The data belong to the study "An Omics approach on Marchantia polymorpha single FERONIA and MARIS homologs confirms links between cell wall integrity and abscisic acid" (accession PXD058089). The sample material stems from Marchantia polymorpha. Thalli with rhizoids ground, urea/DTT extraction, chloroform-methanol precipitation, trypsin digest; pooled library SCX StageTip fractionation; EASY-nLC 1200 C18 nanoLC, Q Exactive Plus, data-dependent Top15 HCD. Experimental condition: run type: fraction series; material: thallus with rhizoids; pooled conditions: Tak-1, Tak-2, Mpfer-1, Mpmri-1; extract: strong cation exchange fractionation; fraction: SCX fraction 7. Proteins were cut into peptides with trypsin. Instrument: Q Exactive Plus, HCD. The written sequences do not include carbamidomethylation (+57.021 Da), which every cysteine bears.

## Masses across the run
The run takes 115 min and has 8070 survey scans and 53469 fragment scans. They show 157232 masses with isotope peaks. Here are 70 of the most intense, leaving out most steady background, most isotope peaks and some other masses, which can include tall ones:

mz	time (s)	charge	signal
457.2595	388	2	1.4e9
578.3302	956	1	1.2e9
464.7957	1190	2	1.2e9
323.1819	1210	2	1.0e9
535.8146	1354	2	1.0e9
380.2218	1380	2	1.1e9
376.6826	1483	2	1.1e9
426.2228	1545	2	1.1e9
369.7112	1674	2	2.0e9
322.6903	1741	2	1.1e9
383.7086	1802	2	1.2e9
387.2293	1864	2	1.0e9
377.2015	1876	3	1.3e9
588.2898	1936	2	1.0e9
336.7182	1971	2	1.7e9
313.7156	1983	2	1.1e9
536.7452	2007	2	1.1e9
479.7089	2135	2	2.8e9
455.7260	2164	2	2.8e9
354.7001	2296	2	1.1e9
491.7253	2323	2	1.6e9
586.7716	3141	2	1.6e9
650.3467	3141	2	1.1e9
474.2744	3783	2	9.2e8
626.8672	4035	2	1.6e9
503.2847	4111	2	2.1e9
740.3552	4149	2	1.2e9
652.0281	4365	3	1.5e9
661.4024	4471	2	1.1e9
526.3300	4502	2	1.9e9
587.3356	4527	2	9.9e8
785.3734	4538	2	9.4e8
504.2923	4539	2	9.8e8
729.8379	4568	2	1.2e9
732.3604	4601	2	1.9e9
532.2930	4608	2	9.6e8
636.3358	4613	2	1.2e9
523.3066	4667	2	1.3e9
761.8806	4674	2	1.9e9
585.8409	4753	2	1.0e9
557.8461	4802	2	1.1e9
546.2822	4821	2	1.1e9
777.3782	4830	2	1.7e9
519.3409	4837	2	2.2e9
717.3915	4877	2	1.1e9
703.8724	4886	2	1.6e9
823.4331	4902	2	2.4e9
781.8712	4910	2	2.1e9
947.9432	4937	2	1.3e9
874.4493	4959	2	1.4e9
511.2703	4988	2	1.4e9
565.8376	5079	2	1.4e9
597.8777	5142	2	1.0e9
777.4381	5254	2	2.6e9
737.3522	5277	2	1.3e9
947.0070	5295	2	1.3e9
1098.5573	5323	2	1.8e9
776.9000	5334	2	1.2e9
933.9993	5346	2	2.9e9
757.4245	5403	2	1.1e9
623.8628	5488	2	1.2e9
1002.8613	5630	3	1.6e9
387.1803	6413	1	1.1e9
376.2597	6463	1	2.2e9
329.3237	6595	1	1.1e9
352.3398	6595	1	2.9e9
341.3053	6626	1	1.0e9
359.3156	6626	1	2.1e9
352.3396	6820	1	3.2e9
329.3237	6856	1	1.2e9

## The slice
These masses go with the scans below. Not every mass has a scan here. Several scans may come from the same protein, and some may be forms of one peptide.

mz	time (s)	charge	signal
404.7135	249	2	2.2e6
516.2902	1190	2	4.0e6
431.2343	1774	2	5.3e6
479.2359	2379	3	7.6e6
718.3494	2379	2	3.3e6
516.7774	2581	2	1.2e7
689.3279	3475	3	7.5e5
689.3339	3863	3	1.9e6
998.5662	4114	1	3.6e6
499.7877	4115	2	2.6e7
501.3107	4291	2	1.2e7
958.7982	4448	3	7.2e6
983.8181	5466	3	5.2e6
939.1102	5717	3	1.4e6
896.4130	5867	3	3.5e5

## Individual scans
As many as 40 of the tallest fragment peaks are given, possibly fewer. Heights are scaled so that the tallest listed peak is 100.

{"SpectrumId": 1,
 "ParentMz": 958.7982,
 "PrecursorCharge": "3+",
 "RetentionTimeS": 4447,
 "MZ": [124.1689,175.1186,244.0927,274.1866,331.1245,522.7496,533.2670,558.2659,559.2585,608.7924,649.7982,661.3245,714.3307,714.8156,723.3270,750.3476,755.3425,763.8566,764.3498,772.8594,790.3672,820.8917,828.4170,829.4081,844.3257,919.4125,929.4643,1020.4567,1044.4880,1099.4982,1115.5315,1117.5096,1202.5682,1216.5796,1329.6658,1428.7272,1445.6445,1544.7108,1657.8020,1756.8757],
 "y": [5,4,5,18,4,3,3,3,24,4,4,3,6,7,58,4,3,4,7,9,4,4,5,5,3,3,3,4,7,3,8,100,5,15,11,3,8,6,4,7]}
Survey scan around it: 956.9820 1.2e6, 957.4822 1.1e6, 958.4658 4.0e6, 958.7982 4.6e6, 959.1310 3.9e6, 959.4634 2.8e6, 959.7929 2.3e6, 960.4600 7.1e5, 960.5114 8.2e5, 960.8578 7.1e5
Peptide: RLDESLNTDASNEVLVPTEEQGSDVR via the M+1 peak
Reliability: firm, 99%
Protein: Glycoside hydrolase family 19 catalytic domain-containing protein (Mp_5g02510, A0AAF6BE78)
What each peak is: 175.1186 y1, 244.0927 NE internal, 274.1866 y2, 331.1245 NTD internal, 522.7496 b9(2+), 533.2670 y5, 558.2659 b10(2+), 559.2585 y10(2+), 608.7924 y11(2+), 649.7982 b12-18(2+), 661.3245 y6, 714.8156 b13-17(2+), 723.3270 b13(2+), 763.8566 b14-18(2+), 764.3498 b14-17(2+), 772.8594 b14(2+), 790.3672 y7, 820.8917 b15-17(2+), 828.4170 b7, 829.4081 b15(2+), 919.4125 y8, 929.4643 b8, 1020.4567 y9, 1044.4880 b9, 1099.4982 y10-18, 1115.5315 b10, 1117.5096 y10, 1202.5682 b11, 1216.5796 y11, 1329.6658 y12, 1428.7272 y13, 1445.6445 b13, 1544.7108 b14, 1657.8020 b15, 1756.8757 b16

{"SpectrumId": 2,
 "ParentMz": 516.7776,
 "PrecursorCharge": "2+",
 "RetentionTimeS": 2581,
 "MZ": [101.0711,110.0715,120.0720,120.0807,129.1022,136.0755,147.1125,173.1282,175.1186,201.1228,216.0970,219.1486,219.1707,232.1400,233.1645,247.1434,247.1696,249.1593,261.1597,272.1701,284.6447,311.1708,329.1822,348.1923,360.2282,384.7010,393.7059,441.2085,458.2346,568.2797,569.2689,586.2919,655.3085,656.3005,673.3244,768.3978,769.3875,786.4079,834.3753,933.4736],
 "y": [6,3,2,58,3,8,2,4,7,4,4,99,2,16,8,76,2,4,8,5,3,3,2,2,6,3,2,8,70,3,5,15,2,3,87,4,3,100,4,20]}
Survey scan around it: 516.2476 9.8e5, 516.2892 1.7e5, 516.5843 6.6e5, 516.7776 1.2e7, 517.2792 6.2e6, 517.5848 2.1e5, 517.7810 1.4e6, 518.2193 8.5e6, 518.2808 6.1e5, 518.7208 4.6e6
Peptide: VFLSQPEGR
Reliability: firm, 99%
Protein: Uncharacterized protein (AXG93_473s1090, A0A176W2F2)
What each peak is: 101.0711 Imm-Q, 120.0807 Imm-F, 173.1282 LS-28 internal, 175.1186 y1, 201.1228 LS internal, 216.0970 SQ internal, 219.1486 a2, 232.1400 y2, 233.1645 FL-28 internal, 247.1434 b2, 261.1597 FL internal, 284.6447 y5-18(2+), 311.1708 LSQ-18 internal, 329.1822 LSQ internal, 348.1923 FLS internal, 360.2282 b3, 384.7010 y7-18(2+), 393.7059 y7(2+), 441.2085 y4-17, 458.2346 y4, 568.2797 y5-18, 569.2689 y5-17, 586.2919 y5, 655.3085 y6-18, 656.3005 y6-17, 673.3244 y6, 768.3978 y7-18, 769.3875 y7-17, 786.4079 y7, 933.4736 y8

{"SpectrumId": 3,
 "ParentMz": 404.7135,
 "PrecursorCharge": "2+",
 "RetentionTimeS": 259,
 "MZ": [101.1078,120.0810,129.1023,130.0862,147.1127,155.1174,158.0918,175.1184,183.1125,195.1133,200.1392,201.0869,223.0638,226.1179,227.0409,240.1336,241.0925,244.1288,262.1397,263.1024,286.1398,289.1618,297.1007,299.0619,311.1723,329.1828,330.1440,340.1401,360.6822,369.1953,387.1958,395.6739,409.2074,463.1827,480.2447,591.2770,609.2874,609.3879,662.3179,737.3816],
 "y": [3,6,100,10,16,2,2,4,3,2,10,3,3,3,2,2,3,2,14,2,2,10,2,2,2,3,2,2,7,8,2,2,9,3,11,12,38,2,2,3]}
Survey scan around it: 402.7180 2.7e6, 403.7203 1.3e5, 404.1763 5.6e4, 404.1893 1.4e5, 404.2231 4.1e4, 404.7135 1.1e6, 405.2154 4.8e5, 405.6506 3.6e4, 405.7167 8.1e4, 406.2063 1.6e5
Peptide: AKEAFDK
Reliability: firm, 99%
Protein: Serine aminopeptidase S33 domain-containing protein (AXG93_3137s1070, A0A176W3S4)
What each peak is: 101.1078 Imm-K, 120.0810 Imm-F, 129.1023 y1-18, 130.0862 y1-17, 147.1127 y1, 183.1125 b2-17, 200.1392 b2, 201.0869 EA internal, 244.1288 y2-18, 262.1397 y2, 263.1024 FD internal, 311.1723 b3-18, 329.1828 b3, 360.6822 y6-17(2+), 369.1953 y6(2+), 409.2074 y3, 463.1827 EAFD internal, 480.2447 y4, 591.2770 y5-18, 609.2874 y5, 662.3179 b6, 737.3816 y6

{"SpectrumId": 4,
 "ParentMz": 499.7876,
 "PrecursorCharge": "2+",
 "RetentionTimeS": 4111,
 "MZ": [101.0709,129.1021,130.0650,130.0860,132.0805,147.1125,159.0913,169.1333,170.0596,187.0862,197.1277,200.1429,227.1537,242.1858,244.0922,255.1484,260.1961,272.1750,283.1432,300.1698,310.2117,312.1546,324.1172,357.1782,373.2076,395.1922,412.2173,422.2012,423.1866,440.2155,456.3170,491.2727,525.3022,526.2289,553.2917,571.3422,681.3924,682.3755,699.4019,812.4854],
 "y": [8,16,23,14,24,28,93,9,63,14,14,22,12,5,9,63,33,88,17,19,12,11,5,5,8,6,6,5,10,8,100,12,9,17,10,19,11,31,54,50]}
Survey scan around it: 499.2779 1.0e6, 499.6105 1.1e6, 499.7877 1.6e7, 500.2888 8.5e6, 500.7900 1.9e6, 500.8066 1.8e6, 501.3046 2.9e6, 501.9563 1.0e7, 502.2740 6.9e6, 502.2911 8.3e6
Peptide: WLQDPVLK
Reliability: firm, 99%
Protein: Serine aminopeptidase S33 domain-containing protein (AXG93_3137s1070, A0A176W3S4)
What each peak is: 101.0709 Imm-Q, 129.1021 y1-18, 130.0860 y1-17, 147.1125 y1, 159.0913 Imm-W, 169.1333 PV-28 internal, 197.1277 PV internal, 242.1858 y2-18, 244.0922 QD internal, 260.1961 y2, 272.1750 a2, 300.1698 b2, 310.2117 PVL internal, 312.1546 DPV internal, 357.1782 LQD internal, 440.2155 QDPV internal, 456.3170 y4, 491.2727 precursor-17(2+), 526.2289 b4-17, 571.3422 y5, 681.3924 y6-18, 682.3755 y6-17, 699.4019 y6, 812.4854 y7

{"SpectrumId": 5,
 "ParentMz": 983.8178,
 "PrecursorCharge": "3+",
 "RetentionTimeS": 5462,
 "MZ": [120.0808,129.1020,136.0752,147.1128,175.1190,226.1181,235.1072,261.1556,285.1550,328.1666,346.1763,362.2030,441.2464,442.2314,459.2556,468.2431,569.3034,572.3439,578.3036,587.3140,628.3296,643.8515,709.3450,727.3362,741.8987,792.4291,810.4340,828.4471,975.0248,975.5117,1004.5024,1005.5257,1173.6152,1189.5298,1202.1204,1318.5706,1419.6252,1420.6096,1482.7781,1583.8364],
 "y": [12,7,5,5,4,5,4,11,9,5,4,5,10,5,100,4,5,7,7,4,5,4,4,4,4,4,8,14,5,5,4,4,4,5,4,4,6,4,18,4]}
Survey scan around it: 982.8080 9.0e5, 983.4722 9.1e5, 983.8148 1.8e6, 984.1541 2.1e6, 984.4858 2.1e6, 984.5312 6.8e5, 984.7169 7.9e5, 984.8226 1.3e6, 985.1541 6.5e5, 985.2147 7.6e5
Peptide: EADKIASIPTFLMLTENDDSADIPTNK
Reliability: good, 90%
Protein: Serine aminopeptidase S33 domain-containing protein (AXG93_3137s1070, A0A176W3S4)
What each peak is: 120.0808 Imm-F, 129.1020 y1-18, 147.1128 y1, 261.1556 y2, 328.1666 PTF-18 internal, 346.1763 PTF internal, 362.2030 y3, 441.2464 y4-18, 442.2314 y4-17, 459.2556 y4, 572.3439 y5, 578.3036 b11-18(2+), 587.3140 b11(2+), 628.3296 b6, 643.8515 b12(2+), 810.4340 b8-18, 828.4471 b8, 1173.6152 b11, 1189.5298 y11, 1318.5706 y12, 1419.6252 y13

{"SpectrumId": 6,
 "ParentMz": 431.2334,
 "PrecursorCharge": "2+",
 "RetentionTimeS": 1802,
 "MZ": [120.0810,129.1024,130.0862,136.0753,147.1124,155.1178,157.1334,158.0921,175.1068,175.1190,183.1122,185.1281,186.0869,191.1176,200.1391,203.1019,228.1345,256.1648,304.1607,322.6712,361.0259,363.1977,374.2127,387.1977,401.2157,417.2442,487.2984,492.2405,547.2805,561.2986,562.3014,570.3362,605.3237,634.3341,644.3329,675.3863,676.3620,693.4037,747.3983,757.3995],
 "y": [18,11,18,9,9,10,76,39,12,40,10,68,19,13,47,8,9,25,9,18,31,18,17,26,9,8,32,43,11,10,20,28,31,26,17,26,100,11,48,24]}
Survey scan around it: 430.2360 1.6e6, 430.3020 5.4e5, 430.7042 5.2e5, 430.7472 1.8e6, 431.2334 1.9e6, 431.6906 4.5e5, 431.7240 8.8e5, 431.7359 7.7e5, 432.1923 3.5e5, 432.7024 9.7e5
Peptide: NLM[+15.9949]IQAR
Reliability: fair, 65%
Protein: Glycoside hydrolase family 19 catalytic domain-containing protein (Mp_5g02510, A0AAF6BE78), if the peptide is right
What each peak is: 158.0921 y1-17, 175.1190 y1, 200.1391 a2, 228.1345 b2, 374.2127 y3, 487.2984 y4, 570.3362 y5-64, 634.3341 y5
Likely also present: LAALESTR (2+, m/z 430.75): 185.1281 b2, 256.1648 b3, 363.1977 y3, 492.2405 y4, 605.3237 y5, 676.3620 y6, 747.3983 y7

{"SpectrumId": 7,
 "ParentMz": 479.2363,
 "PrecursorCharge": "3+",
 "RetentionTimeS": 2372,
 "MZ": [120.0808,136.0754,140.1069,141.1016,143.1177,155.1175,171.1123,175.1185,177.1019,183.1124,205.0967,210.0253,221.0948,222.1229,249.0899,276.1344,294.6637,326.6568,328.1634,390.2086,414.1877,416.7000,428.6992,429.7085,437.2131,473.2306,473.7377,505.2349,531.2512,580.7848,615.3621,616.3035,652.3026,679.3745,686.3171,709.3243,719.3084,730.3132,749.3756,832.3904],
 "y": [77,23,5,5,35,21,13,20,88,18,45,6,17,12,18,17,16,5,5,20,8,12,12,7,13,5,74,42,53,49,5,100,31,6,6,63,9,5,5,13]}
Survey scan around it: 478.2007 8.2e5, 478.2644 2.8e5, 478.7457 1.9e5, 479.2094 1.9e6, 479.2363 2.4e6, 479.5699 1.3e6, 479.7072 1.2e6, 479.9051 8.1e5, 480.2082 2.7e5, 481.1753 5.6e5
Peptide: GFAVDGSVDEQRR
Reliability: firm, 99%
Protein: Glycoside hydrolase family 19 catalytic domain-containing protein (Mp_5g02510, A0AAF6BE78)
What each peak is: 120.0808 Imm-F, 143.1177 AV-28 internal, 171.1123 AV internal, 175.1185 y1, 177.1019 a2, 205.0967 b2, 276.1344 b3, 294.6637 y4(2+), 473.2306 precursor-18(3+), 473.7377 y8(2+), 531.2512 y9(2+), 580.7848 y10(2+), 616.3035 y11(2+), 686.3171 y5-17

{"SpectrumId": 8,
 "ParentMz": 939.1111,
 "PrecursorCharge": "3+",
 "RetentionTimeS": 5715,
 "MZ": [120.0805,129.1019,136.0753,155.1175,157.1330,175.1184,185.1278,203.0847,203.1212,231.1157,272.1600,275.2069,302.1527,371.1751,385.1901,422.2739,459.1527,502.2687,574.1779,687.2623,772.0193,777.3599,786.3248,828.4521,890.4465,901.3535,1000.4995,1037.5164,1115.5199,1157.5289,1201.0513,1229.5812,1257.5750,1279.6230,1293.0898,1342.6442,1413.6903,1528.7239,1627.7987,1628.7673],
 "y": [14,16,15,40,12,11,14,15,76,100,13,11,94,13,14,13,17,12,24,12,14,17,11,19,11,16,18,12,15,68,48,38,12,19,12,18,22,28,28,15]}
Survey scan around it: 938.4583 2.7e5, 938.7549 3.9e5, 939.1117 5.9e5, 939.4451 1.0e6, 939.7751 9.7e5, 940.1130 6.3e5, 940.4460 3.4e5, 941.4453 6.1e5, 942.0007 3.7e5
Peptide: VMALSPDMDDIVDAINDGDYTAAFKK
Reliability: firm, 99%
Protein: Serine aminopeptidase S33 domain-containing protein (AXG93_3137s1070, A0A176W3S4)
What each peak is: 120.0805 Imm-F, 129.1019 y1-18, 136.0753 Imm-Y, 157.1330 AL-28 internal, 185.1278 AL internal, 203.0847 MA internal, 203.1212 a2, 231.1157 b2, 272.1600 ALS internal, 275.2069 y2, 302.1527 b3, 422.2739 y3, 459.1527 PDMD internal, 502.2687 b5, 574.1779 PDMDD internal, 687.2623 PDMDDI internal, 828.4521 y7, 1000.4995 y9, 1115.5199 y10, 1157.5289 y21(2+), 1201.0513 y22(2+), 1229.5812 y11, 1257.5750 y23(2+), 1293.0898 y24(2+), 1342.6442 y12, 1413.6903 y13, 1528.7239 y14, 1627.7987 y15

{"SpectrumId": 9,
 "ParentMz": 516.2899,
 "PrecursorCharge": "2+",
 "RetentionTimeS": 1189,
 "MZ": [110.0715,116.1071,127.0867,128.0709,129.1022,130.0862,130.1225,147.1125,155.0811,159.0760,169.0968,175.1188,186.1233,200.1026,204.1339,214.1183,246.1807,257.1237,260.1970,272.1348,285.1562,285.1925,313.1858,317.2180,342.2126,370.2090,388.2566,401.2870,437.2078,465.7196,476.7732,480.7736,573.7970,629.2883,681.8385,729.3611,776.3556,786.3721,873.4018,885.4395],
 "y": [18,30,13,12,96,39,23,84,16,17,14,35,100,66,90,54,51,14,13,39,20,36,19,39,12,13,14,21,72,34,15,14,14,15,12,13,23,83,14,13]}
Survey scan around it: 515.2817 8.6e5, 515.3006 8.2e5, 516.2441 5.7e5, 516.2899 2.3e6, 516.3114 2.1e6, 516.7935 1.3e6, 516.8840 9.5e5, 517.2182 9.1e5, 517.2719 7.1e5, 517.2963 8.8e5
Peptide: unknown

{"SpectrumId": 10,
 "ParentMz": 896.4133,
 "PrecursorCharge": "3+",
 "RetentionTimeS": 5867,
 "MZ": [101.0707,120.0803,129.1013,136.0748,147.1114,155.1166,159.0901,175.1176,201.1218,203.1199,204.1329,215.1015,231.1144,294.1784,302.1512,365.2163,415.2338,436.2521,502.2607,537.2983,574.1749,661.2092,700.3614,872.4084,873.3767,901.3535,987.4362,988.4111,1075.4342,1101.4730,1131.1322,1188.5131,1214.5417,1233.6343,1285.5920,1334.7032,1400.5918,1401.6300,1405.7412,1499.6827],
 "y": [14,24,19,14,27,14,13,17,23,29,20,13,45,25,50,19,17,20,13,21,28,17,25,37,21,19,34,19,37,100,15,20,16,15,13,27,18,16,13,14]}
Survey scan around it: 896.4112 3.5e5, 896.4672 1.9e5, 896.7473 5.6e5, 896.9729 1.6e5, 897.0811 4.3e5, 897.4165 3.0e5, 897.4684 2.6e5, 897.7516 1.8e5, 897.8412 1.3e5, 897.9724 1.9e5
Against scan 8, this peptide measures about 128.09 Da lighter. Shared peaks include that scan's b2, b3 and b5. Shifted by that mass: that scan's y2 to 147.1114 (y1 here), y3 to 294.1784 (y2 here), y7 to 700.3614 (y6 here), y9 to 872.4084 (y8 here), y10 to 987.4362 (y9 here).
Peptide: VMALSPDMDDIVDAINDGDYTAAFK
Reliability: firm, 99%
Protein: Serine aminopeptidase S33 domain-containing protein (AXG93_3137s1070, A0A176W3S4)
What each peak is: 120.0803 Imm-F, 129.1013 y1-18, 136.0748 Imm-Y, 147.1114 y1, 201.1218 LS internal, 203.1199 a2, 215.1015 VD internal, 231.1144 b2, 294.1784 y2, 302.1512 b3, 365.2163 y3, 415.2338 b4, 436.2521 y4, 502.2607 b5, 537.2983 y5, 574.1749 PDMDD internal, 700.3614 y6, 872.4084 y8, 987.4362 y9, 1075.4342 b10, 1101.4730 y10, 1188.5131 b11, 1285.5920 y12, 1499.6827 y14

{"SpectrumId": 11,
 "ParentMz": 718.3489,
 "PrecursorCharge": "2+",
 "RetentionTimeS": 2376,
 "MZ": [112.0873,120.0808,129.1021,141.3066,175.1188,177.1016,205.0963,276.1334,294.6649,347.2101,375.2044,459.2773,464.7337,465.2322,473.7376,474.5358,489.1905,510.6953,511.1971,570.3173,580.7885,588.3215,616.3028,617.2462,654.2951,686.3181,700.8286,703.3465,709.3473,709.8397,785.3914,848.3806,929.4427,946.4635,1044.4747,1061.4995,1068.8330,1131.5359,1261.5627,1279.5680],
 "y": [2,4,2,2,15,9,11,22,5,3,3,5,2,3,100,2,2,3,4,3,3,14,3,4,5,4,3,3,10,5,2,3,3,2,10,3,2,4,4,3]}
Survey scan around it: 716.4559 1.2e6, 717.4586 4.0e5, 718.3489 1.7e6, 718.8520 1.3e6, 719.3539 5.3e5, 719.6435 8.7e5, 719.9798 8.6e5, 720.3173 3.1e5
Same neutral mass as scan 7, at another charge and at about the same time. Shared peaks include that scan's b2, b3, y1, y8(2+), y10(2+) and y11(2+).
Peptide: GFAVDGSVDEQRR
Reliability: firm, 99%
Protein: Glycoside hydrolase family 19 catalytic domain-containing protein (Mp_5g02510, A0AAF6BE78)
What each peak is: 112.0873 Imm-R-17, 120.0808 Imm-F, 175.1188 y1, 177.1016 a2, 205.0963 b2, 276.1334 b3, 375.2044 b4, 459.2773 y3, 464.7337 y8-18(2+), 465.2322 y8-17(2+), 473.7376 y8(2+), 570.3173 y4-18, 580.7885 y10(2+), 588.3215 y4, 616.3028 y11(2+), 686.3181 y5-17, 703.3465 y5, 709.3473 precursor-18(2+), 709.8397 precursor-17(2+), 785.3914 y6-17, 848.3806 b9, 929.4427 y8-17, 946.4635 y8, 1044.4747 y9-17, 1061.4995 y9, 1261.5627 b12

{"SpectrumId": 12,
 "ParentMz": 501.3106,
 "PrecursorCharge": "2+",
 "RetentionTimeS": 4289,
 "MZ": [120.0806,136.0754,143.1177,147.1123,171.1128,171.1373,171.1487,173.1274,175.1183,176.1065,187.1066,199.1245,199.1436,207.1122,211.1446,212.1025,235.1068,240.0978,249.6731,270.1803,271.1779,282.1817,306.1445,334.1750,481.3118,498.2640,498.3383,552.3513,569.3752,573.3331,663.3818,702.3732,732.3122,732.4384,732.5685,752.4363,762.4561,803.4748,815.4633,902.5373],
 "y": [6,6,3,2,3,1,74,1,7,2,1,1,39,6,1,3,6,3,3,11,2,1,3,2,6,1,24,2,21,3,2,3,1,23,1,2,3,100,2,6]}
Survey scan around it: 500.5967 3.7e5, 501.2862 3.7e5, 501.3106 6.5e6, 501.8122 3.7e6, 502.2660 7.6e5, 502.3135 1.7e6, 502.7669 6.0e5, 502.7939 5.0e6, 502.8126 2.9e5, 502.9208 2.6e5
Peptide: VVAYAPLLR
Reliability: firm, 99%
Protein: Serine aminopeptidase S33 domain-containing protein (AXG93_3137s1070, A0A176W3S4)
What each peak is: 136.0754 Imm-Y, 143.1177 VA-28 internal, 171.1128 VA internal, 171.1487 a2, 175.1183 y1, 199.1436 b2, 207.1122 AY-28 internal, 211.1446 PL internal, 235.1068 AY internal, 249.6731 y4(2+), 270.1803 b3, 271.1779 y2-17, 282.1817 APL internal, 306.1445 AYA internal, 334.1750 VAY internal, 481.3118 y4-17, 498.3383 y4, 552.3513 y5-17, 569.3752 y5, 732.4384 y6, 803.4748 y7, 902.5373 y8

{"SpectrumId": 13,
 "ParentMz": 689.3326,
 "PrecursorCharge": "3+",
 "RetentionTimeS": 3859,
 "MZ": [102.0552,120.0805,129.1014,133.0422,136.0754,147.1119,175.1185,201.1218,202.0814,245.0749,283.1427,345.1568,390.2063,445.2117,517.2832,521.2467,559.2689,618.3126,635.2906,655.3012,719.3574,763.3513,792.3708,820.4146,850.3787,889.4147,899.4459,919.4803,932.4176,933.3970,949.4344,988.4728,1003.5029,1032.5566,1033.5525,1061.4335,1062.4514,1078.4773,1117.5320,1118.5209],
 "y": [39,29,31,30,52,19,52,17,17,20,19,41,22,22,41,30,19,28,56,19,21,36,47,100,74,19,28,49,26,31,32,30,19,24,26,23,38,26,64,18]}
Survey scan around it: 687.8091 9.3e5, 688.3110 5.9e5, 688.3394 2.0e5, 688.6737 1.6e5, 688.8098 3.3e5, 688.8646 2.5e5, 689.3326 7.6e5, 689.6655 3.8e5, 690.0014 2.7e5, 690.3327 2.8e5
Peptide: VPHPM[+15.9949]VDPVEVSQNMTNR
Reliability: firm, 99%
Protein: Serine aminopeptidase S33 domain-containing protein (AXG93_3137s1070, A0A176W3S4)
What each peak is: 102.0552 Imm-E, 175.1185 y1, 390.2063 y3, 445.2117 b8(2+), 521.2467 y4, 559.2689 b10(2+), 635.2906 y5, 763.3513 y6, 792.3708 b7, 850.3787 y7, 889.4147 b8, 932.4176 y8-17, 949.4344 y8, 988.4728 b9, 1078.4773 y9, 1117.5320 b10

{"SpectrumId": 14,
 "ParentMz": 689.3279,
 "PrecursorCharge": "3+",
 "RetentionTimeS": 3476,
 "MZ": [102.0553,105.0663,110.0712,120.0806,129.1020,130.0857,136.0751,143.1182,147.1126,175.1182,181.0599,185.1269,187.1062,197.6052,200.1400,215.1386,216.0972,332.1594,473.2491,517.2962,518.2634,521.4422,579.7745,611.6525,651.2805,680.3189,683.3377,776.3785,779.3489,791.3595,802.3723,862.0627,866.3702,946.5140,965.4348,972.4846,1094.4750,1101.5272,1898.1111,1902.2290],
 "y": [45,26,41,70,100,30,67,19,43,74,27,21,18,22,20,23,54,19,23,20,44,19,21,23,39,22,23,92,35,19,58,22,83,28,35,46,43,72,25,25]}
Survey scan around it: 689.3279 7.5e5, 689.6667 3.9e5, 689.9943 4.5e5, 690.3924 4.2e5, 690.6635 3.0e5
Peptide: VPHPMVDPVEVSQNM[+15.9949]TNR
Reliability: good, 90%
Protein: Serine aminopeptidase S33 domain-containing protein (AXG93_3137s1070, A0A176W3S4)
What each peak is: 102.0553 Imm-E, 110.0712 Imm-H, 175.1182 y1, 651.2805 y5, 802.3723 y7-64, 866.3702 y7, 965.4348 y8, 972.4846 b9, 1094.4750 y9, 1101.5272 b10

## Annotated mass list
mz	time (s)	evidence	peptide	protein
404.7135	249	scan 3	AKEAFDK	Serine aminopeptidase S33 domain-containing protein (A0A176W3S4)
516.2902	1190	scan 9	not assigned	-
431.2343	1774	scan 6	NLM[+15.9949]IQAR (uncertain)	Glycoside hydrolase family 19 catalytic domain-containing protein (A0AAF6BE78), if the peptide is right
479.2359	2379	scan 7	GFAVDGSVDEQRR	Glycoside hydrolase family 19 catalytic domain-containing protein (A0AAF6BE78)
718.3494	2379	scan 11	GFAVDGSVDEQRR	Glycoside hydrolase family 19 catalytic domain-containing protein (A0AAF6BE78)
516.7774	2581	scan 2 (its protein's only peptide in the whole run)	VFLSQPEGR	Uncharacterized protein (A0A176W2F2) (rests on one peptide)
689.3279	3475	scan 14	VPHPMVDPVEVSQNM[+15.9949]TNR	Serine aminopeptidase S33 domain-containing protein (A0A176W3S4)
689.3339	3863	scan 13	VPHPM[+15.9949]VDPVEVSQNMTNR	Serine aminopeptidase S33 domain-containing protein (A0A176W3S4)
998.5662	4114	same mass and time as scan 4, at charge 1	WLQDPVLK	Serine aminopeptidase S33 domain-containing protein (A0A176W3S4)
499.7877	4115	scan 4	WLQDPVLK	Serine aminopeptidase S33 domain-containing protein (A0A176W3S4)
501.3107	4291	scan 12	VVAYAPLLR	Serine aminopeptidase S33 domain-containing protein (A0A176W3S4)
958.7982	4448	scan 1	RLDESLNTDASNEVLVPTEEQGSDVR via the M+1 peak	Glycoside hydrolase family 19 catalytic domain-containing protein (A0AAF6BE78)
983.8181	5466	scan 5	EADKIASIPTFLMLTENDDSADIPTNK	Serine aminopeptidase S33 domain-containing protein (A0A176W3S4)
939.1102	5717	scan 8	VMALSPDMDDIVDAINDGDYTAAFKK	Serine aminopeptidase S33 domain-containing protein (A0A176W3S4)
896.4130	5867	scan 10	VMALSPDMDDIVDAINDGDYTAAFK	Serine aminopeptidase S33 domain-containing protein (A0A176W3S4)

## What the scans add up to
- Scans 1, 7 and 11: 2 peptides of Glycoside hydrolase family 19 catalytic domain-containing protein (Mp_5g02510, A0AAF6BE78). These scans cover residues 15-40 and 391-403 of its 579 residues. Scan 6 may belong here too.
- Scans 3, 4, 5, 8, 10, 12, 13 and 14: 7 peptides of Serine aminopeptidase S33 domain-containing protein (AXG93_3137s1070, A0A176W3S4). These scans cover residues 141-147, 240-247, 271-296, 349-357, 404-430 and 458-475 of its 513 residues.